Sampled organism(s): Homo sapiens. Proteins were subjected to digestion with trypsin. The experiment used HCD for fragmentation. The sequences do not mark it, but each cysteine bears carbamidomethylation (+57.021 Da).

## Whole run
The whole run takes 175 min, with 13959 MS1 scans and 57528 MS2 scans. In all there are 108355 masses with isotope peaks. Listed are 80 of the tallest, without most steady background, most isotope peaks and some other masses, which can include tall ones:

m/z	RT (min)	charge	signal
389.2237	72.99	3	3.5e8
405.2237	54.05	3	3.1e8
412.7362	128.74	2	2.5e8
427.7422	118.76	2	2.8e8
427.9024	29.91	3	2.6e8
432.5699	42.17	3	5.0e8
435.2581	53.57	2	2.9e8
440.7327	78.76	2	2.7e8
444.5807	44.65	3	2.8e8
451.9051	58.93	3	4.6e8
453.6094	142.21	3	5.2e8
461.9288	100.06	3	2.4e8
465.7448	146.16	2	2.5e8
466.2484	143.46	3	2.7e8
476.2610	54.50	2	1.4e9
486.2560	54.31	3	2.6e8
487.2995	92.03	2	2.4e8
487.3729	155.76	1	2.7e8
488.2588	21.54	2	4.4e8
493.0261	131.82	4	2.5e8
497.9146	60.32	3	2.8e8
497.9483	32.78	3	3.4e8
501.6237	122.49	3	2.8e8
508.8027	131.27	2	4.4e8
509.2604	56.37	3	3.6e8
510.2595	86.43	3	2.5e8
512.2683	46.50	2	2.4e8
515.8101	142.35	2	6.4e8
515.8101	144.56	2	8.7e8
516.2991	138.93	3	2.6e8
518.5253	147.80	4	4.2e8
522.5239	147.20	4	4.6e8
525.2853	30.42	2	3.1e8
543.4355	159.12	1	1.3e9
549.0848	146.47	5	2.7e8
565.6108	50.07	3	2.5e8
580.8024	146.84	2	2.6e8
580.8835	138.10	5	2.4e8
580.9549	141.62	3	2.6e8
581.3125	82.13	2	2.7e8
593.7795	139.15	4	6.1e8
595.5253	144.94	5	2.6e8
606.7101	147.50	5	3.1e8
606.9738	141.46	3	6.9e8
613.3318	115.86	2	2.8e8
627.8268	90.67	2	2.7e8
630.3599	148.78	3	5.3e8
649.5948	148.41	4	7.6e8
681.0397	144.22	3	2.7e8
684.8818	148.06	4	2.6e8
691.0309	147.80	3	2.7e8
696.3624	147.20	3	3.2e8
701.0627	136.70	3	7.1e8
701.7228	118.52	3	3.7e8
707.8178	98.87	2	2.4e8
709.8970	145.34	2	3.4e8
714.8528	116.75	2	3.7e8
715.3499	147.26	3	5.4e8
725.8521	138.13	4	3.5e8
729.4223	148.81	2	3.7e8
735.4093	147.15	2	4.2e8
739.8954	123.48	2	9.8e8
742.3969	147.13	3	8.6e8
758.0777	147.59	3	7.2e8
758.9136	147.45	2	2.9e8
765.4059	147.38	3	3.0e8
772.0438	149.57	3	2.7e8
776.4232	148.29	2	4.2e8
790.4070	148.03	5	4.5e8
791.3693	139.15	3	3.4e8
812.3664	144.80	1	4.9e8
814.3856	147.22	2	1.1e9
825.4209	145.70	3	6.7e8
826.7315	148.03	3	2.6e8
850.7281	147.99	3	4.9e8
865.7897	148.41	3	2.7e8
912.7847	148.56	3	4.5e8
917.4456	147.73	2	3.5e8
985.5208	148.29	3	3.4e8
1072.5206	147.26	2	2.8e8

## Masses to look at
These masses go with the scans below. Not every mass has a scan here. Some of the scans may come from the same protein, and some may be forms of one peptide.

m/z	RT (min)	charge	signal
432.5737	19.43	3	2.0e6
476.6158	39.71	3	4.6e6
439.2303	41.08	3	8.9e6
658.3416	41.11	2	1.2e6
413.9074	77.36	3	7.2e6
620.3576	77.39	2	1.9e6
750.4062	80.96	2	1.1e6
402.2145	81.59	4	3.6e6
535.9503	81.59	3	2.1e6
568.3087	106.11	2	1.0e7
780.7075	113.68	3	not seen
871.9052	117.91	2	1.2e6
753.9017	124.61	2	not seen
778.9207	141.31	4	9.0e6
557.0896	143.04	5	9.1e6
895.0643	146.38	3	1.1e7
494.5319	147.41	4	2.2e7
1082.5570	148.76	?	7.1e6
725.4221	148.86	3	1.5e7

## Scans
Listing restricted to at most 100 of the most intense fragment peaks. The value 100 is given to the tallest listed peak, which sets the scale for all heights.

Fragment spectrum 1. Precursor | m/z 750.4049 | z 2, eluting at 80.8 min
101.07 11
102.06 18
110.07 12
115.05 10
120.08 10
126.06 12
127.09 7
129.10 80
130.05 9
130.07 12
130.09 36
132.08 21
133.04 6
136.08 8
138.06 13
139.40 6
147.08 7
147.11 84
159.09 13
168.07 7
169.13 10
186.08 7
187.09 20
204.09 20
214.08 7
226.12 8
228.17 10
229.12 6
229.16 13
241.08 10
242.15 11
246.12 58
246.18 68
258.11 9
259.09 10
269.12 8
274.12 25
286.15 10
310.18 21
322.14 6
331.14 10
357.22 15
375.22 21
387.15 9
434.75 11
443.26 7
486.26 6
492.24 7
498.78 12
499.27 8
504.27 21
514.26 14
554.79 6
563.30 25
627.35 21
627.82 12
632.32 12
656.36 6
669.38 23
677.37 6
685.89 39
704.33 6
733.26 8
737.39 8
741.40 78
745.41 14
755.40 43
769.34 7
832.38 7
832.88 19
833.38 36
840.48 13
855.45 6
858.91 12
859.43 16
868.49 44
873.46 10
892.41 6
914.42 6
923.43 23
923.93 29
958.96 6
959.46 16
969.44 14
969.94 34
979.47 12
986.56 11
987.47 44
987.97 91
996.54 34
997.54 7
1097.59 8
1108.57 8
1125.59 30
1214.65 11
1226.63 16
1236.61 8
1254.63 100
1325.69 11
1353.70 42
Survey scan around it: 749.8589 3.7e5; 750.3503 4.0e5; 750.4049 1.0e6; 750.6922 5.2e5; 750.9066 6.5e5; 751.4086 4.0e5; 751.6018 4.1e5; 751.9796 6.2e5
Annotated peaks: 147.11: y1 +K; 246.18: y2 +V; 375.22: y3 +E; 504.27: y4 +E; 632.32: y5 +Q; 745.41: y6 +L; 873.46: y7 +Q; 986.56: y8 +L; 1214.65: y10 +EV; 685.89: y11^2 +R; 286.15: b2 +ER; 514.26: b4 +EV; 627.35: b5 +L; 755.40: b6 +Q; 868.49: b7 +L; 434.75: b7^2; 996.54: b8 +Q; 498.78: b8^2; 1125.59: b9 +E; 563.30: b9^2; 1254.63: b10 +E; 627.82: b10^2; 1353.70: b11 +V; 129.10: y1-H2O; 130.09: y1-NH3; 228.17: y2-H2O; 229.16: y2-NH3; 357.22: y3-H2O; 855.45: y7-H2O; 269.12: b2-NH3; 737.39: b6-H2O; 1108.57: b9-NH3; 554.79: b9-NH3^2; 1236.61: b10-H2O; 102.06: a1; 486.26: a4; 1097.59: a9; 741.40: precursor-H2O^2; 229.12: EV internal; 241.08: EE-H2O internal; 242.15: LQ internal; 258.11: QE internal; 259.09: EE internal; 387.15: QEE internal; 101.07: Imm-Q
Call: EREVLQLQEEVK [very strong]

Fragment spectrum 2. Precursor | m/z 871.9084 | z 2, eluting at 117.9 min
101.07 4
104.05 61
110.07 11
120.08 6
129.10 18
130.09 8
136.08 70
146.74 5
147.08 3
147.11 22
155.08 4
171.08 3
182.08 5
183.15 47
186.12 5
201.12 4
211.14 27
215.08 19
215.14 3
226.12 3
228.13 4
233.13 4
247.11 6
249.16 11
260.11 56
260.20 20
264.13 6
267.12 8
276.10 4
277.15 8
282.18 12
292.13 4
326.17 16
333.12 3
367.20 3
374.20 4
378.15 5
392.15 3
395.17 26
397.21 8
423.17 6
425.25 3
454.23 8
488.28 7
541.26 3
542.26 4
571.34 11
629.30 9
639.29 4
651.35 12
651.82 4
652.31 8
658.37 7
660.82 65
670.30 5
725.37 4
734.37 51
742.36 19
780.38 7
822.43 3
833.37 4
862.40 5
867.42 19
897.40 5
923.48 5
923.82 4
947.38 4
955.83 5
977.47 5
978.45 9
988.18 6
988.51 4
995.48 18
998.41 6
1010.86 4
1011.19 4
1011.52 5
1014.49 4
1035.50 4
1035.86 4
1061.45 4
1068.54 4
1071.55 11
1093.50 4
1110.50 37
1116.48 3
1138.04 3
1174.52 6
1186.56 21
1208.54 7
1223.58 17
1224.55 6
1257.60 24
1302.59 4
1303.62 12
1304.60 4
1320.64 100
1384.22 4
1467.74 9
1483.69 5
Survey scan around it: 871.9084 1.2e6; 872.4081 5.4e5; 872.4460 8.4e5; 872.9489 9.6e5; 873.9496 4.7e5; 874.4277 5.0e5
Annotated peaks: 147.11: y1 +K; 260.20: y2 +L; 488.28: y4 +NN; 651.35: y5 +Y; 780.38: y6 +E; 867.42: y7 +S; 995.48: y8 +Q; 1110.50: y9 +D; 1223.58: y10 +L; 1320.64: y11 +P; 660.82: y11^2; 742.36: y12^2 +Y; 260.11: b3 +AGM; 423.17: b4 +Y; 129.10: y1-H2O; 130.09: y1-NH3; 977.47: y8-H2O; 978.45: y8-NH3; 1303.62: y11-NH3; 651.82: y11-H2O^2; 652.31: y11-NH3^2; 101.07: a2; 395.17: a4; 183.15: PL-CO internal; 211.14: PL internal; 228.13: NL internal; 326.17: PLD internal; 392.15: YNN internal; 454.23: PLDQ internal; 541.26: PLDQS internal; 670.30: PLDQSE internal; 104.05: Imm-M; 136.08: Imm-Y
Call: AGMYPLDQSEYNNLK [very strong]

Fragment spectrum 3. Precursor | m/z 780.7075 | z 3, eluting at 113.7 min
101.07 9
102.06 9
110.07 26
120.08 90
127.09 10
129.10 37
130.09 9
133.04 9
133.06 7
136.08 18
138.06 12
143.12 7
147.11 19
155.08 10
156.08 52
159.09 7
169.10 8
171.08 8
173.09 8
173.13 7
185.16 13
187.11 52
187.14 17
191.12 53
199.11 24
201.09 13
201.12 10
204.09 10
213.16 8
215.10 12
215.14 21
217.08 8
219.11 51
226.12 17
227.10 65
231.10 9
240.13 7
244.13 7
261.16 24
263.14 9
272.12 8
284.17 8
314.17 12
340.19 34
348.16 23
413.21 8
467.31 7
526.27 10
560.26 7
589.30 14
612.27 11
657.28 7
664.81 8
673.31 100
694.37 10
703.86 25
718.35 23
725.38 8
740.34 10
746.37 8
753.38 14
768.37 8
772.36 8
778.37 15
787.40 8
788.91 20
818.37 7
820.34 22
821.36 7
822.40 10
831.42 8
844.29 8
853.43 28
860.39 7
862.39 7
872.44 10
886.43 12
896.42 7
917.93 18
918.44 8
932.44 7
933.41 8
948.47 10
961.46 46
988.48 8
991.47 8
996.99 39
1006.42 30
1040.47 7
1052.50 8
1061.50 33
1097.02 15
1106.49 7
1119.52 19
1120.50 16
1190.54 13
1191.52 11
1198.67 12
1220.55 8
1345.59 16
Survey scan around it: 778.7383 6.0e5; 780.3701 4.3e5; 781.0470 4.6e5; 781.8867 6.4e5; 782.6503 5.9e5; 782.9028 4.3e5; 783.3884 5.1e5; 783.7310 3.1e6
Annotated peaks: 147.11: y1 +K; 261.16: y2 +N; 703.86: y12^2; 753.38: y13^2 +V; 788.91: y14^2 +A; 853.43: y15^2 +E; 961.46: y17^2 +SE; 996.99: y18^2 +A; 1061.50: y19^2 +E; 1097.02: y20^2 +A; 219.11: b2 +FA; 348.16: b3 +E; 1120.50: b11; 746.37: b14^2 +QRS; 129.10: y1-H2O; 130.09: y1-NH3; 244.13: y2-NH3; 918.44: y8-H2O; 988.48: y18-NH3^2; 1052.50: y19-H2O^2; 191.12: a2; 272.12: AEA internal; 101.07: Imm-Q; 102.06: Imm-E; 120.08: Imm-F
Call: FAEASEEAVSVQRSMQETVNK [very strong]

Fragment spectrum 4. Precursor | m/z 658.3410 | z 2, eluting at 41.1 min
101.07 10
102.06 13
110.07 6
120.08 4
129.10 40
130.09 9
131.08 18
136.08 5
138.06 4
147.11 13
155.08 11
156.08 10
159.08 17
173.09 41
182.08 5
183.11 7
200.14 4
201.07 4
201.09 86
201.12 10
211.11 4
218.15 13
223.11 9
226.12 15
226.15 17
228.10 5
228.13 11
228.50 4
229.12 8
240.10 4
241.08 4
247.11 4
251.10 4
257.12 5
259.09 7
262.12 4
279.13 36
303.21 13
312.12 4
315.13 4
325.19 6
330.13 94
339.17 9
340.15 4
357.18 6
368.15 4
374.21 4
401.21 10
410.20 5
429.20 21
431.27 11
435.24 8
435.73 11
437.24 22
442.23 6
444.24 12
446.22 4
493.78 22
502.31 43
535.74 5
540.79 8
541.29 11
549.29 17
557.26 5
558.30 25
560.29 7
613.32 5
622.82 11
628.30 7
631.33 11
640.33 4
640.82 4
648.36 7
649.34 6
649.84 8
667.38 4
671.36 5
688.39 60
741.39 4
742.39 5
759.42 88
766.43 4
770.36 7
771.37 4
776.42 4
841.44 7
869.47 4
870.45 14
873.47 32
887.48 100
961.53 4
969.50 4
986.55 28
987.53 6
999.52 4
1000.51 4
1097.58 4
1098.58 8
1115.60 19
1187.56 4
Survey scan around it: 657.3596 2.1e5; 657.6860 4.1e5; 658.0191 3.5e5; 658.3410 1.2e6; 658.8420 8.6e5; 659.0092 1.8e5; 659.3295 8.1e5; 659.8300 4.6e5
Annotated peaks: 147.11: y1 +K; 303.21: y2 +R; 431.27: y3 +Q; 502.31: y4 +A; 688.39: y5 +W; 759.42: y6 +A; 887.48: y7 +Q; 444.24: y7^2; 986.55: y8 +V; 493.78: y8^2; 1115.60: y9 +E; 558.30: y9^2; 622.82: y10^2 +E; 201.09: b2 +AE; 330.13: b3 +E; 429.20: b4 +V; 557.26: b5 +Q; 628.30: b6 +A; 129.10: y1-H2O; 130.09: y1-NH3; 671.36: y5-NH3; 870.45: y7-NH3; 435.73: y7-NH3^2; 1097.58: y9-H2O; 549.29: y9-H2O^2; 312.12: b3-H2O; 173.09: a2; 200.14: VQ-CO internal; 201.12: EV-CO internal; 211.11: EV-H2O internal; 228.13: VQ internal; 229.12: EV internal; 241.08: EE-H2O internal; 259.09: EE internal; 339.17: EVQ-H2O internal; 357.18: EVQ internal; 101.07: Imm-Q; 102.06: Imm-E
Call: AEEVQAWAQRK [very strong]

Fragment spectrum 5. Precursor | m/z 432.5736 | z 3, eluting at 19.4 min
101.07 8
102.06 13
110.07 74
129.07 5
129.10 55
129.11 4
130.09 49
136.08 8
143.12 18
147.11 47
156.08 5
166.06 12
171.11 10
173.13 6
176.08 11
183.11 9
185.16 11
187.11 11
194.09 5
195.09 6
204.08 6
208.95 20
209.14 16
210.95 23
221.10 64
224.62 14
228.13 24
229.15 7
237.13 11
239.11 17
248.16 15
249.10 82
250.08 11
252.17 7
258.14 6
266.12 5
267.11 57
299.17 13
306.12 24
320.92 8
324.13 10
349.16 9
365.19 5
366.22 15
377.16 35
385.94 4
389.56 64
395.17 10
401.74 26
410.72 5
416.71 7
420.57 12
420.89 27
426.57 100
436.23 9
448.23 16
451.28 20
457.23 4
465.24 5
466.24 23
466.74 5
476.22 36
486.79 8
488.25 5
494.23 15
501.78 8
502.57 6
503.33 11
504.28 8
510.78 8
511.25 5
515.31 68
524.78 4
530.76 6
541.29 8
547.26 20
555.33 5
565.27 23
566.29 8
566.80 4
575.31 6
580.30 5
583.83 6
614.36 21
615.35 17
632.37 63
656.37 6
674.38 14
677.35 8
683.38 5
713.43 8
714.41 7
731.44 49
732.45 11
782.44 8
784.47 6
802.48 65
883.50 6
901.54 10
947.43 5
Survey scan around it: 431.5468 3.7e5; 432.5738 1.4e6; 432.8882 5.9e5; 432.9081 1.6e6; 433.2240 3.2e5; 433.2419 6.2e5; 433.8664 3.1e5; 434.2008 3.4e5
Annotated peaks: 147.11: y1 +K; 248.16: y2 +T; 503.33: y4 +RV; 252.17: y4^2; 632.37: y5 +E; 731.44: y6 +V; 366.22: y6^2; 802.48: y7 +A; 401.74: y7^2; 901.54: y8 +V; 451.28: y8^2; 486.79: y9^2 +A; 515.31: y10^2 +G; 583.83: y11^2 +H; 389.56: y11^3; 267.11: b2 +EH; 324.13: b3 +G; 395.17: b4 +A; 494.23: b5 +V; 565.27: b6 +A; 524.78: b10^2; 575.31: b11^2 +T; 129.10: y1-H2O; 130.09: y1-NH3; 614.36: y5-H2O; 615.35: y5-NH3; 713.43: y6-H2O; 714.41: y6-NH3; 784.47: y7-H2O; 249.10: b2-H2O; 306.12: b3-H2O; 377.16: b4-H2O; 476.22: b5-H2O; 547.26: b6-H2O; 466.24: b9-H2O^2; 102.06: a1; 239.11: a2; 426.57: precursor-H2O^3; 101.07: GA-CO internal; 129.07: GA internal; 143.12: AV-CO internal; 171.11: AV internal; 195.09: HG internal; 228.13: GAV internal; 266.12: HGA internal; 299.17: GAVA internal; 365.19: HGAV internal; 110.07: Imm-H
Call: EHGAVAVERVTK [very strong]

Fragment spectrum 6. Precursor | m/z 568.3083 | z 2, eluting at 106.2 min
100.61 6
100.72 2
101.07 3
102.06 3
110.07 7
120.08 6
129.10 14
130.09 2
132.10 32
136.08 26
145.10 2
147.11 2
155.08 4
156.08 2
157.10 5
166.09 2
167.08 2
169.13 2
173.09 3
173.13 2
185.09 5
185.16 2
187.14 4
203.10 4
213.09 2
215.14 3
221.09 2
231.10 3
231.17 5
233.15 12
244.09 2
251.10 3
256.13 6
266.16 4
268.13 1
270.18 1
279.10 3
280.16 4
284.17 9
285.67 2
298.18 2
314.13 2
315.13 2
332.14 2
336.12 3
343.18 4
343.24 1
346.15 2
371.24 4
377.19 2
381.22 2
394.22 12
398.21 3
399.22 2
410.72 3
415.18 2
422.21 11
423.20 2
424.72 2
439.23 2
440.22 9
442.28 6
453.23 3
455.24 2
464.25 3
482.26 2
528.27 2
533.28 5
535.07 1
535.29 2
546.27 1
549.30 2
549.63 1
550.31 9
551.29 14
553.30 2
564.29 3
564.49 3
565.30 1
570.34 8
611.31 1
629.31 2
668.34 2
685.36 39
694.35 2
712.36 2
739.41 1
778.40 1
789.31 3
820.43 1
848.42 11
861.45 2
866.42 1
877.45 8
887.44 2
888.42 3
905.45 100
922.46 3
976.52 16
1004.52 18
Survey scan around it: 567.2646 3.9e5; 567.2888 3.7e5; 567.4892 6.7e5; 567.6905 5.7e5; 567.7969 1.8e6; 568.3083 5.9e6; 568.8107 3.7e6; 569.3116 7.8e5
Annotated peaks: 132.10: y1 +L; 231.17: y2 +V; 694.35: y6; 371.24: b3 +RTI; 442.28: b4 +A; 570.34: b5 +Q; 285.67: b5^2; 685.36: b6 +D; 343.18: b6^2; 848.42: b7 +Y; 424.72: b7^2; 905.45: b8 +G; 453.23: b8^2; 1004.52: b9 +V; 270.18: y3-H2O; 668.34: b6-NH3; 887.44: b8-H2O; 888.42: b8-NH3; 343.24: a3; 820.43: a7; 877.45: a8; 976.52: a9; 129.10: GV-CO internal; 157.10: GV internal; 187.14: TI-CO internal; 215.14: TI internal; 221.09: YG internal; 244.09: QD internal; 251.10: DY-CO internal; 279.10: DY internal; 315.13: AQD internal; 336.12: DYG internal; 101.07: Imm-Q; 136.08: Imm-Y
Call: RTIAQDYGVL [very strong]

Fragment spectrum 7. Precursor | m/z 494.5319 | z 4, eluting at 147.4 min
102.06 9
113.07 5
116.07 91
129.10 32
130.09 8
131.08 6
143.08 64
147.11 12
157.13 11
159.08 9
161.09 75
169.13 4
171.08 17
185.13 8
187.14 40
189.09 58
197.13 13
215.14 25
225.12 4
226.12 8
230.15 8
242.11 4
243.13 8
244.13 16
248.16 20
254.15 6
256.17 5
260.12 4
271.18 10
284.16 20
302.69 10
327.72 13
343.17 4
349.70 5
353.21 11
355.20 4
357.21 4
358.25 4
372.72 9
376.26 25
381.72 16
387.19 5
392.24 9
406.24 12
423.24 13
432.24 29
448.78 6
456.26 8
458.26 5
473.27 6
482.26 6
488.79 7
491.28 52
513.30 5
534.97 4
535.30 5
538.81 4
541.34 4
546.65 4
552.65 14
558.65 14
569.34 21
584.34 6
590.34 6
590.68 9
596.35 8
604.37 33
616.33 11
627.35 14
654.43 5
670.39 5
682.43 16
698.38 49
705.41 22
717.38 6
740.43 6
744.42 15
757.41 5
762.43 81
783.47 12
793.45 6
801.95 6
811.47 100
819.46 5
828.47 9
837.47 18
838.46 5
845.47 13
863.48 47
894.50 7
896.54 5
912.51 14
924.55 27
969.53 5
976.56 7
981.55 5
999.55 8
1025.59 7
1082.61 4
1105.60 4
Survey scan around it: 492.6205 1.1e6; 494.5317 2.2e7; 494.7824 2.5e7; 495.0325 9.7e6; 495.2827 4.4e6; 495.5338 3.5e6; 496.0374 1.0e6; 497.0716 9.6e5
Annotated peaks: 147.11: y1 +K; 248.16: y2 +T; 376.26: y3 +K; 491.28: y4 +D; 604.37: y5 +I; 302.69: y5^2; 705.41: y6 +T; 353.21: y6^2; 762.43: y7 +G; 381.72: y7^2; 863.48: y8 +T; 432.24: y8^2; 976.56: y9 +L; 488.79: y9^2; 1105.60: y10 +E; 801.95: y14^2; 534.97: y14^3; 837.47: y15^2 +A; 558.65: y15^3; 596.35: y16^3 +L; 189.09: b2 +ST; 757.41: b7; 999.55: b9 +LE; 129.10: y1-H2O; 130.09: y1-NH3; 230.15: y2-H2O; 116.07: y2-NH3^2; 358.25: y3-H2O; 473.27: y4-H2O; 744.42: y7-H2O; 372.72: y7-H2O^2; 845.47: y8-H2O; 423.24: y8-H2O^2; 793.45: y14-NH3^2; 828.47: y15-H2O^2; 171.08: b2-H2O; 284.16: b3-H2O; 355.20: b4-H2O; 161.09: a2; 131.08: TG-CO internal; 157.13: LA-CO internal; 159.08: TG internal; 185.13: LA internal; 187.14: TL-CO internal; 197.13: TL-H2O internal; 215.14: TL internal; 225.12: LE-H2O internal; 242.11: TGT-H2O internal; 243.13: LE internal; 244.13: DK internal; 260.12: TGT internal; 343.17: ADR internal; 357.21: IDK internal; 387.19: GTID internal; 456.26: LADR internal; 458.26: TIDK internal; 102.06: Imm-E; 535.30: y14^3 M+1
Call: STLADRLLELTGTIDKTK [very strong]

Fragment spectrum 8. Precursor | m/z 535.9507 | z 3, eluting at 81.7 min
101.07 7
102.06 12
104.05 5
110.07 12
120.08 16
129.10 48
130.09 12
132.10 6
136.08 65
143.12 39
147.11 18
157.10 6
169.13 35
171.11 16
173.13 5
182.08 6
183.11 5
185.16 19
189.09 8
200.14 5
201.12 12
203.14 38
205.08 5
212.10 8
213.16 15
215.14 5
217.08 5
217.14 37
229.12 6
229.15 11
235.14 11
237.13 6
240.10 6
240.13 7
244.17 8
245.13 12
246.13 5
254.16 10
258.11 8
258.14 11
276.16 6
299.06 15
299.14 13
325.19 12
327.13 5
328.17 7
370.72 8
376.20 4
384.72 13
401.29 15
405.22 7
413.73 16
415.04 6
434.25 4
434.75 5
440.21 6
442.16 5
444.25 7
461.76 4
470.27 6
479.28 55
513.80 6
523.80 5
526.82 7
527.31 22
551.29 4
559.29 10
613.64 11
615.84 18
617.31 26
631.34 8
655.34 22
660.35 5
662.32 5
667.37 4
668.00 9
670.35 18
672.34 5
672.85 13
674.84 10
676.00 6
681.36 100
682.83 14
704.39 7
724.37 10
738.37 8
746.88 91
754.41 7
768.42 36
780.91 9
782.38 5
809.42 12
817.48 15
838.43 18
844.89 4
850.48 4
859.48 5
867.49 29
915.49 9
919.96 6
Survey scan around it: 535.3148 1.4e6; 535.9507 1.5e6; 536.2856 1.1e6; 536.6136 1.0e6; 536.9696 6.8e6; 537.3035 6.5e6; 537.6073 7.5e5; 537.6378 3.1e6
Annotated peaks: 147.11: y1 +K; 479.28: y8^2; 559.29: y9^2 +C; 615.84: y10^2 +L; 681.36: y11^2 +M; 746.88: y12^2 +M; 245.13: b2 +IM; 129.10: y1-H2O; 130.09: y1-NH3; 258.14: y2-NH3; 470.27: y8-H2O^2; 672.85: y11-NH3^2; 738.37: y12-NH3^2; 217.14: a2; 101.07: Imm-Q; 102.06: Imm-E; 104.05: Imm-M
Call: IMMLCEARRAVQK [very strong]

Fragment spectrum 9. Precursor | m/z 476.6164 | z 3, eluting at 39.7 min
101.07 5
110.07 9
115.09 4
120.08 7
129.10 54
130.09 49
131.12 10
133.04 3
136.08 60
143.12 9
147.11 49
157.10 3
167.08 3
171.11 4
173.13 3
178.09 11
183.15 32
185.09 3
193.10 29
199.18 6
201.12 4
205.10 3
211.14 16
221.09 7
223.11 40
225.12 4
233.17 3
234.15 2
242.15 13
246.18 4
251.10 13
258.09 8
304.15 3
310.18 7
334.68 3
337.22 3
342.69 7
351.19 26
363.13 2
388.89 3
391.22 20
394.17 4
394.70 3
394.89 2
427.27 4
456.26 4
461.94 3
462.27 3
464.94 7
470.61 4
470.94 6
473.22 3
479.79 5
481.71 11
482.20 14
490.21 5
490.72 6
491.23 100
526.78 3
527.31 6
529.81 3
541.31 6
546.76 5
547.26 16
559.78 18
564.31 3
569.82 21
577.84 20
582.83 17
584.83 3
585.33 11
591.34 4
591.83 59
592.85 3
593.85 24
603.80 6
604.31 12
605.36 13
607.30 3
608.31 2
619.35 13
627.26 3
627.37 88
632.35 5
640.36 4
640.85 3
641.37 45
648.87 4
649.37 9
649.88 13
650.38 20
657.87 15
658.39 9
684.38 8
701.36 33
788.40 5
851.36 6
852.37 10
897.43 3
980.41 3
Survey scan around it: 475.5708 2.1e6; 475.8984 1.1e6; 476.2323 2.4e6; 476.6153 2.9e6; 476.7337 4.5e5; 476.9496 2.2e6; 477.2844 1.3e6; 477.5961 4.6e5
Annotated peaks: 147.11: y1 +K; 246.18: y2 +V; 337.22: y6^2; 479.79: y8^2 +RE; 593.85: y10^2 +VE; 657.87: y11^2 +Q; 242.15: b2 +LQ; 456.26: b7^2; 541.31: b9^2 +GI; 591.83: b10^2 +T; 641.37: b11^2 +V; 129.10: y1-H2O; 130.09: y1-NH3; 585.33: y10-NH3^2; 648.87: y11-H2O^2; 649.37: y11-NH3^2; 225.12: b2-NH3; 582.83: b10-H2O^2; 632.35: b11-H2O^2; 470.61: precursor-H2O^3; 470.94: precursor-NH3^3; 101.07: Imm-Q
Call: LQVERERGITVK [very strong]

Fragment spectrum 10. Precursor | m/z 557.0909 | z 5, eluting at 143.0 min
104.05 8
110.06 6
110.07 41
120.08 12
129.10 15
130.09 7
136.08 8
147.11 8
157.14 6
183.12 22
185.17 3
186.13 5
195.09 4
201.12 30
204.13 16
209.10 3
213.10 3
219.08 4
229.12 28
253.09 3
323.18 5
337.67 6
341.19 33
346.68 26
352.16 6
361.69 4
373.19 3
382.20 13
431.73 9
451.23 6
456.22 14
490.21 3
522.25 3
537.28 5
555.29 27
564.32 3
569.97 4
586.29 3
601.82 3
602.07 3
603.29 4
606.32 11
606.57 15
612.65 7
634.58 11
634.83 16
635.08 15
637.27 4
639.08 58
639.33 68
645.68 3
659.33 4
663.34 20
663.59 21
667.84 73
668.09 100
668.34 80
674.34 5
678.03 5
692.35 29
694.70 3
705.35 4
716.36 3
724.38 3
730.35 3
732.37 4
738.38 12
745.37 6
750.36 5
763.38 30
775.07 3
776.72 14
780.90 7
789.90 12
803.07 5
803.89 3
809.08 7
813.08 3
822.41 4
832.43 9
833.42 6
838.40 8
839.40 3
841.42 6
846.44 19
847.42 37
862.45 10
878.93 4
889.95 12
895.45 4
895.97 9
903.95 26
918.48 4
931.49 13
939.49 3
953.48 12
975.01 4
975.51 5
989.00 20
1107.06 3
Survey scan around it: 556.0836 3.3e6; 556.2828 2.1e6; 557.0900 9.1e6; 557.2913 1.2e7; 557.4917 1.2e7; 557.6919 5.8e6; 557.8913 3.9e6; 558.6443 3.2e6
Annotated peaks: 147.11: y1 +K; 204.13: y2 +G; 341.19: y3 +H; 456.22: y4 +D; 555.29: y5 +V; 692.35: y6 +H; 346.68: y6^2; 763.38: y7 +A; 382.20: y7^2; 862.45: y8 +V; 431.73: y8^2; 918.48: y16^2; 612.65: y16^3; 645.68: y17^3 +V; 678.03: y18^3 +P; 229.12: b2 +LD; 603.29: b5 +MSR; 750.36: b6 +F; 847.42: b7 +P; 903.95: b15^2; 130.09: y1-NH3; 323.18: y3-H2O; 537.28: y5-H2O; 674.34: y6-H2O; 337.67: y6-H2O^2; 745.37: y7-H2O; 373.19: y7-H2O^2; 201.12: a2; 352.16: HVD internal; 490.21: DMSR internal; 104.05: Imm-M; 110.07: Imm-H; 120.08: Imm-F
Call: LDMSRFPVENIRNFSIVAHVDHGK [very strong]

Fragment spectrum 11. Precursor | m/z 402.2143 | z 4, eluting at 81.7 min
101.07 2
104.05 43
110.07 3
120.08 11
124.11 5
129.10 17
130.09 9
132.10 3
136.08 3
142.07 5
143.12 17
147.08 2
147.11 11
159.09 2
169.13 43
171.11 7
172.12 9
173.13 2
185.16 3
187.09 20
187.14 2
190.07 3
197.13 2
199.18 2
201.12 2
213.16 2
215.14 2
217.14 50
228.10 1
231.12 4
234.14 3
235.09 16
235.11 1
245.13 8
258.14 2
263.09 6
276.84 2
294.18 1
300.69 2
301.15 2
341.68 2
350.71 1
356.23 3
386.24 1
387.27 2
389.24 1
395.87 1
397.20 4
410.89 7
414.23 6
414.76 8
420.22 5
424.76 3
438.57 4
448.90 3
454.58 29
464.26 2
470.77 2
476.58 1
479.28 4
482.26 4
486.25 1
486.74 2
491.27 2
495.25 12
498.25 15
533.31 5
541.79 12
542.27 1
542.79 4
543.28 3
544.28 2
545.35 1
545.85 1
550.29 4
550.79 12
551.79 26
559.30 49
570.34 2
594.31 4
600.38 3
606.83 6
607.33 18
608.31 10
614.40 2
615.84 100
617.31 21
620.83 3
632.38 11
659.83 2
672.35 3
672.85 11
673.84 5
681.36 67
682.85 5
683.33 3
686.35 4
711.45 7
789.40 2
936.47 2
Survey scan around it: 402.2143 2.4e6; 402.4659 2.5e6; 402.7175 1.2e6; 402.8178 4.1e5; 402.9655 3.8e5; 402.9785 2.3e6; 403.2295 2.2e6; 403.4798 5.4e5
Same neutral mass as scan 8, at another charge and at about the same time. The peaks in common include scan 8's b2, y1, y8^2, y9^2, y10^2 and y11^2.
Annotated peaks: 147.11: y1 +K; 414.76: y7^2; 276.84: y7^3; 479.28: y8^2 +E; 559.30: y9^2 +C; 615.84: y10^2 +L; 410.89: y10^3; 681.36: y11^2 +M; 454.58: y11^3; 498.25: y12^3 +M; 245.13: b2 +IM; 129.10: y1-H2O; 130.09: y1-NH3; 258.14: y2-NH3; 356.23: y3-H2O; 470.77: y8-NH3^2; 550.29: y9-H2O^2; 550.79: y9-NH3^2; 606.83: y10-H2O^2; 607.33: y10-NH3^2; 672.35: y11-H2O^2; 672.85: y11-NH3^2; 217.14: a2; 143.12: AV-CO internal; 171.11: AV internal; 235.09: MM-CO internal; 263.09: MM internal; 101.07: Imm-Q; 104.05: Imm-M
Call: IMMLCEARRAVQK [very strong]

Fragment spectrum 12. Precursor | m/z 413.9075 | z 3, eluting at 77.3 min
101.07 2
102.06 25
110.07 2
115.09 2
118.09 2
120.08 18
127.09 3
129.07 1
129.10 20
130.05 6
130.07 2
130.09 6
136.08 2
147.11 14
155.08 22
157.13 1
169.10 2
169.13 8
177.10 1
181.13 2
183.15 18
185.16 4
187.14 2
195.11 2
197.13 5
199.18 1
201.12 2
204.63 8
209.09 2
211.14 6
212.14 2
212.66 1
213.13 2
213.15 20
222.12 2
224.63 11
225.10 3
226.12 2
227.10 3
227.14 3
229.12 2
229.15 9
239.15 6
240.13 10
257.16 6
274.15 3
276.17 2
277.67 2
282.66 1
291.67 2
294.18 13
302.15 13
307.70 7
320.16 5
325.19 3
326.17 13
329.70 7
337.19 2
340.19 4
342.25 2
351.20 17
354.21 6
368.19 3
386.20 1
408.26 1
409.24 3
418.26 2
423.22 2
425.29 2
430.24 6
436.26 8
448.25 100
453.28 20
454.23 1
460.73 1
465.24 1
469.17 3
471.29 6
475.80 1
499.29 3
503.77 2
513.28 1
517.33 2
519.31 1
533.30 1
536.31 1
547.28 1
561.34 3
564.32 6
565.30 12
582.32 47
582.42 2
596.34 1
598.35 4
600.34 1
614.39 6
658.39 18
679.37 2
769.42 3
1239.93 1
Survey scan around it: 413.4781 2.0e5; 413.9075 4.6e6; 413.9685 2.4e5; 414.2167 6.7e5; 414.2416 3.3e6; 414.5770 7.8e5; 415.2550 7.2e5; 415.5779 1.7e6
Annotated peaks: 147.11: y1 +K; 294.18: y2 +F; 351.20: y3 +G; 448.25: y4 +P; 224.63: y4^2; 561.34: y5 +L; 658.39: y6 +P; 329.70: y6^2; 257.16: b2 +KQ; 354.21: b3 +P; 453.28: b4 +V; 227.14: b4^2; 582.32: b5 +E; 291.67: b5^2; 679.37: b6 +P; 340.19: b6^2; 129.10: y1-H2O; 130.09: y1-NH3; 276.17: y2-H2O; 430.24: y4-H2O; 769.42: y7-H2O; 239.15: b2-H2O; 240.13: b2-NH3; 120.08: b2-H2O^2; 337.19: b3-NH3; 169.10: b3-NH3^2; 436.26: b4-NH3; 564.32: b5-H2O; 565.30: b5-NH3; 282.66: b5-H2O^2; 425.29: a4; 127.09: PG-CO internal; 155.08: PG internal; 169.13: PV-CO internal; 183.15: PL-CO internal; 197.13: PV internal; 201.12: VE-CO internal; 209.09: EP-H2O internal; 211.14: PL internal; 226.12: QP internal; 227.10: EP internal; 229.12: VE internal; 302.15: PGF internal; 325.19: QPV internal; 326.17: PVE internal; 423.22: PVEP internal; 454.23: QPVE internal; 536.31: PVEPL internal; 101.07: Imm-Q; 102.06: Imm-E
Call: KQPVEPLPGFK [very strong]

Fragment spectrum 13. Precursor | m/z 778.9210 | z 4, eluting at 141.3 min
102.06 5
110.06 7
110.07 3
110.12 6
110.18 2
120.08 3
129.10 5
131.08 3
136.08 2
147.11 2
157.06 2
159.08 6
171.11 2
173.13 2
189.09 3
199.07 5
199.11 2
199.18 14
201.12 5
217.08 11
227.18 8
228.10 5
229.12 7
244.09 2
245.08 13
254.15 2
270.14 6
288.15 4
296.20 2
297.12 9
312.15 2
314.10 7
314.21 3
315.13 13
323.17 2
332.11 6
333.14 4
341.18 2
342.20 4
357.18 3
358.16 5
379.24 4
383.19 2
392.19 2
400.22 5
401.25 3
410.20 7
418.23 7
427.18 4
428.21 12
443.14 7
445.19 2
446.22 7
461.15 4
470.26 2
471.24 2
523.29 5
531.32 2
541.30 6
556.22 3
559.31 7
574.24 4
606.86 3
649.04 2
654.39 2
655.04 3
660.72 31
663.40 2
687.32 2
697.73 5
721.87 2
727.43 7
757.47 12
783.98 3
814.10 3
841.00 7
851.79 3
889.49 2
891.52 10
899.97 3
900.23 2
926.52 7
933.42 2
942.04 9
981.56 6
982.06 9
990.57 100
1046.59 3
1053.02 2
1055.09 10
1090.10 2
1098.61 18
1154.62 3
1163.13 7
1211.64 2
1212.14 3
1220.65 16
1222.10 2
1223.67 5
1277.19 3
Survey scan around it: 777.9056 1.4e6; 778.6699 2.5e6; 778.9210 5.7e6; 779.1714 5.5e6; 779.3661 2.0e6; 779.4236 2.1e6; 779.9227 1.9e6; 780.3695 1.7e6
Annotated peaks: 147.11: y1 +K; 757.47: y7; 379.24: y7^2; 606.86: y11^2; 663.40: y12^2 +I; 727.43: y13^2 +Q; 783.98: y14^2 +I; 841.00: y15^2 +N; 891.52: y16^2 +T; 942.04: y17^2 +T; 990.57: y18^2 +P; 660.72: y18^3; 1055.09: y19^2 +E; 1098.61: y20^2 +S; 1163.13: y21^2 +E; 1220.65: y22^2 +D; 814.10: y22^3; 1277.19: y23^2 +I; 851.79: y23^3; 889.49: y24^3 +L; 159.08: b2 +AS; 333.14: b4 +SS; 446.22: b5 +I; 559.31: b6 +L; 129.10: y1-H2O; 981.56: y18-H2O^2; 982.06: y18-NH3^2; 1090.10: y20-NH3^2; 1154.62: y21-NH3^2; 1211.64: y22-H2O^2; 1212.14: y22-NH3^2; 228.10: b3-H2O; 315.13: b4-H2O; 428.21: b5-H2O; 541.30: b6-H2O; 654.39: b7-H2O; 131.08: a2; 418.23: a5; 531.32: a6; 171.11: PT-CO internal; 173.13: SI-CO internal; 189.09: ES-CO internal; 199.07: ES-H2O internal; 199.11: PT internal; 199.18: IL-CO internal; 201.12: SI internal; 217.08: ES internal; 227.18: IL internal; 229.12: ID internal; 244.09: ADG internal; 245.08: DE internal; 270.14: SSI-H2O internal; 288.15: SSI internal; 296.20: SIL-H2O internal; 314.10: DES-H2O internal; 314.21: SIL internal; 332.11: DES internal; 342.20: LID internal; 357.18: LADG internal; 358.16: IDE internal; 445.19: IDES internal; 461.15: DESE internal; 471.24: LIDE internal; 102.06: Imm-E
Call: ASSSILIDESEPTTNIQIRLADGGRLVQK selected as M+1 [very strong]

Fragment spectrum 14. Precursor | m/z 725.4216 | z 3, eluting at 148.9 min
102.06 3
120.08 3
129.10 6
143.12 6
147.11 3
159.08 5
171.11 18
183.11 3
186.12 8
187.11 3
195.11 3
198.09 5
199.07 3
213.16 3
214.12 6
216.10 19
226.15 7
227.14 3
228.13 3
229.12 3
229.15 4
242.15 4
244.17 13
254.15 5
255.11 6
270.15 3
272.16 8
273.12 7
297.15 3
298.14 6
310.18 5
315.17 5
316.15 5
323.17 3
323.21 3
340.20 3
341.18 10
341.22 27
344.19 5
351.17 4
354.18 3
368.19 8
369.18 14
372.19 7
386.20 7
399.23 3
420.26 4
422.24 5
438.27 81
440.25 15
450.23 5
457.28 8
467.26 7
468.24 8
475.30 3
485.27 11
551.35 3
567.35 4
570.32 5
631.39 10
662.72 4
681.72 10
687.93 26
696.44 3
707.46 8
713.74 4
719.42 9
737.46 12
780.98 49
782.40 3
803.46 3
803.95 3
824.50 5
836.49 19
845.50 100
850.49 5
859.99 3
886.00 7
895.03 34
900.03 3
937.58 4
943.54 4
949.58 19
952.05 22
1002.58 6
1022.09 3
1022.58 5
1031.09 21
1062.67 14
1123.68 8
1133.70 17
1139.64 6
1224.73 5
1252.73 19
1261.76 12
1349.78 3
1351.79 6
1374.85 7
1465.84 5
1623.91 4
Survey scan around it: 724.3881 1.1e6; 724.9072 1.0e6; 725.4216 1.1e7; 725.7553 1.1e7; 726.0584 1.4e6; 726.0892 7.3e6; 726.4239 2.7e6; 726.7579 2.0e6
Annotated peaks: 147.11: y1 +K; 244.17: y2 +P; 341.22: y3 +P; 438.27: y4 +P; 551.35: y5 +I; 707.46: y6 +R; 836.49: y7 +E; 949.58: y8 +I; 475.30: y8^2; 1062.67: y9 +I; 1133.70: y10 +A; 567.35: y10^2; 1261.76: y11 +Q; 631.39: y11^2; 1374.85: y12 +L; 687.93: y12^2; 737.46: y13^2 +V; 780.98: y14^2 +S; 845.50: y15^2 +E; 895.03: y16^2 +V; 952.05: y17^2 +N; 1002.58: y18^2 +T; 1031.09: y19^2 +G; 171.11: b2 +LG; 272.16: b3 +T; 386.20: b4 +N; 485.27: b5 +V; 1623.91: b15; 129.10: y1-H2O; 226.15: y2-H2O; 227.14: y2-NH3; 323.21: y3-H2O; 420.26: y4-H2O; 943.54: y17-NH3^2; 1022.09: y19-H2O^2; 1022.58: y19-NH3^2; 254.15: b3-H2O; 368.19: b4-H2O; 369.18: b4-NH3; 467.26: b5-H2O; 468.24: b5-NH3; 782.40: b8-H2O; 803.46: b15-H2O^2; 803.95: b15-NH3^2; 859.99: b16-H2O^2; 143.12: a2; 457.28: a5; 719.42: precursor-H2O^3; 159.08: GT internal; 186.12: NV-CO internal; 187.11: SV internal; 195.11: PP internal; 198.09: TN-H2O internal; 213.16: VL internal; 214.12: NV internal; 216.10: TN internal; 229.12: VE internal; 242.15: LQ internal; 255.11: GTN-H2O internal; 273.12: GTN internal; 297.15: TNV-H2O internal; 298.14: VES-H2O internal; 315.17: TNV internal; 316.15: VES internal; 372.19: GTNV internal; 399.23: IER internal; 102.06: Imm-E
Call: LGTNVESVLQAIIERIPPPK [very strong]

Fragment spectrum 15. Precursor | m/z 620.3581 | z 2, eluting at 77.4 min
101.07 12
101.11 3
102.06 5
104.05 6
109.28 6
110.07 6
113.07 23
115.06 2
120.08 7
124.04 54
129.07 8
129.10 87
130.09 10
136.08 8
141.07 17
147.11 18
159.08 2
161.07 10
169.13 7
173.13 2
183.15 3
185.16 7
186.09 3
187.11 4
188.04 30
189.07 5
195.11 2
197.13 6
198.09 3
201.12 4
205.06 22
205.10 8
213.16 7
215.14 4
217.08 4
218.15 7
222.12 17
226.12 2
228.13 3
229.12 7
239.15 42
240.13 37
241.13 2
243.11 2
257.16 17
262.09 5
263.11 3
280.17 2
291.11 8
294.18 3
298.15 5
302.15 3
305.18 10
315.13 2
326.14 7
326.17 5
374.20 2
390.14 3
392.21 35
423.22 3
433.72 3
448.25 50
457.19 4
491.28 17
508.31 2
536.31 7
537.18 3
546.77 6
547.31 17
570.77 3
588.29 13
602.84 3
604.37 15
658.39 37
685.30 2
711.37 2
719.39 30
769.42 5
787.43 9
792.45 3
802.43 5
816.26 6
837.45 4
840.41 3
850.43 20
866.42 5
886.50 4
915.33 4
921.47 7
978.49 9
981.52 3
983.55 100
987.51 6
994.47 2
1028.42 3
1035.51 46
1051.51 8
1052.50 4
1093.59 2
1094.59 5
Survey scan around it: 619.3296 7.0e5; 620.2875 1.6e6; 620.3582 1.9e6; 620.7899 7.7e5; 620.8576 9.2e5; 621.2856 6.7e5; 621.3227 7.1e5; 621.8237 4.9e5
Same neutral mass as scan 12, at another charge and at about the same time. Recurring here: that scan's b2, y1, y2, y4 and y6.
Annotated peaks: 147.11: y1 +K; 294.18: y2 +F; 448.25: y4 +PG; 658.39: y6 +PL; 787.43: y7 +E; 886.50: y8 +V; 983.55: y9 +P; 257.16: b2 +KQ; 1093.59: b10; 547.31: b10^2; 129.10: y1-H2O; 130.09: y1-NH3; 769.42: y7-H2O; 1094.59: y10-NH3; 239.15: b2-H2O; 240.13: b2-NH3; 101.11: a1; 302.15: PGF internal; 326.17: PVE internal; 423.22: PVEP internal; 536.31: PVEPL internal; 101.07: Imm-Q; 102.06: Imm-E; 120.08: Imm-F
Call: KQPVEPLPGFK [very strong]

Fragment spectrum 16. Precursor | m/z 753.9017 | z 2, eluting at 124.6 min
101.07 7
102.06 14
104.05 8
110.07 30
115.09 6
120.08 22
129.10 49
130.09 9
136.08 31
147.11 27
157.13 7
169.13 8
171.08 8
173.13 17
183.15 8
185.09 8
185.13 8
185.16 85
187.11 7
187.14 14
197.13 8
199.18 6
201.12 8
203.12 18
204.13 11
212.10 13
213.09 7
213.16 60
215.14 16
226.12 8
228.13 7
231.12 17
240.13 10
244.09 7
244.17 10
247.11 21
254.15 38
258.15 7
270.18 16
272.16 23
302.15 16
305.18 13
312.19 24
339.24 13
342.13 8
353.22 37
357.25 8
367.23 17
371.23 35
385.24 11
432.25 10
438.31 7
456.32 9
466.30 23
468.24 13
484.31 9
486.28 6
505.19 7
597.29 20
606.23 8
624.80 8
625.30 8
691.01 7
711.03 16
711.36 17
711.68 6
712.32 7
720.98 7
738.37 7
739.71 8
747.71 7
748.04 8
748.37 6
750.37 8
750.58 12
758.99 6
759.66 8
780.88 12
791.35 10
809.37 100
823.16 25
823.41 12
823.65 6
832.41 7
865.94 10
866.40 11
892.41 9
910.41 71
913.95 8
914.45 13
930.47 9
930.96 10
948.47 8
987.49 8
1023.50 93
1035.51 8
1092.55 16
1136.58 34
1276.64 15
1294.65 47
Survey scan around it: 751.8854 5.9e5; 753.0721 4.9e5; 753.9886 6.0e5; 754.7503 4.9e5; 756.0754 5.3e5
Annotated peaks: 147.11: y1 +K; 204.13: y2 +G; 305.18: y3 +T; 468.24: y4 +Y; 597.29: y5 +E; 712.32: y6 +D; 809.37: y7 +P; 910.41: y8 +T; 1023.50: y9 +I; 1136.58: y10 +I; 1294.65: y12 +GT; 213.16: b2 +VL; 270.18: b3 +G; 371.23: b4 +T; 484.31: b5 +I; 129.10: y1-H2O; 130.09: y1-NH3; 187.11: y2-NH3; 791.35: y7-H2O; 892.41: y8-H2O; 1276.64: y12-H2O; 353.22: b4-H2O; 466.30: b5-H2O; 185.16: a2; 456.32: a5; 185.09: PD-CO internal; 187.14: TI-CO internal; 197.13: TI-H2O internal; 213.09: PD internal; 215.14: TI internal; 254.15: LGT-H2O internal; 272.16: LGT internal; 312.19: ITP internal; 342.13: PDE internal; 385.24: LGTI internal; 102.06: Imm-E; 136.08: Imm-Y
Call: VLGTIITPDEYTGK [very strong]

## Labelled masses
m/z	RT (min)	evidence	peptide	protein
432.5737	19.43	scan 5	EHGAVAVERVTK	NSFL1C
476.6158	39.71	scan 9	LQVERERGITVK	GUF1
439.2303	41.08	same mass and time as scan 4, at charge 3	AEEVQAWAQRK	MRPS26
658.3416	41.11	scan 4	AEEVQAWAQRK	MRPS26
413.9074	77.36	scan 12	KQPVEPLPGFK	GUF1
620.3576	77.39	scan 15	KQPVEPLPGFK	GUF1
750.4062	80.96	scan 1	EREVLQLQEEVK	MRPS26
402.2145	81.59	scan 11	IMMLCEARRAVQK	GUF1
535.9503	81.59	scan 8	IMMLCEARRAVQK	GUF1
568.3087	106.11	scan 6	RTIAQDYGVL	PRDX1
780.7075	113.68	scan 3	FAEASEEAVSVQRSMQETVNK	CLIP1
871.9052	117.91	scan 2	AGMYPLDQSEYNNLK	GUF1
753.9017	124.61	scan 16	VLGTIITPDEYTGK	GUF1
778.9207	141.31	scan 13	ASSSILIDESEPTTNIQIRLADGGRLVQK selected as M+1	NSFL1C
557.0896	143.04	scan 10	LDMSRFPVENIRNFSIVAHVDHGK	GUF1
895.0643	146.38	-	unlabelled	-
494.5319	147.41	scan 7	STLADRLLELTGTIDKTK	GUF1
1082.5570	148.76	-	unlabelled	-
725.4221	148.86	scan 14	LGTNVESVLQAIIERIPPPK	GUF1

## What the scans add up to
- Scans 1 and 4: 2 peptides of Small ribosomal subunit protein mS26 (MRPS26, Q9BYN8). These scans cover residues 143-165 of its 205 residues.
- Scans 2, 7, 8, 9, 10, 11, 12, 14, 15 and 16: 8 peptides of Translation factor GUF1, mitochondrial (GUF1, Q8N442). These scans cover residues 58-99, 108-119, 228-247, 341-351, 359-373 and 474-500 of its 669 residues.
- Scans 5 and 13: 2 peptides of NSFL1 cofactor p47 (NSFL1C, Q9UNZ2). These scans cover residues 128-139 and 283-311 of its 370 residues.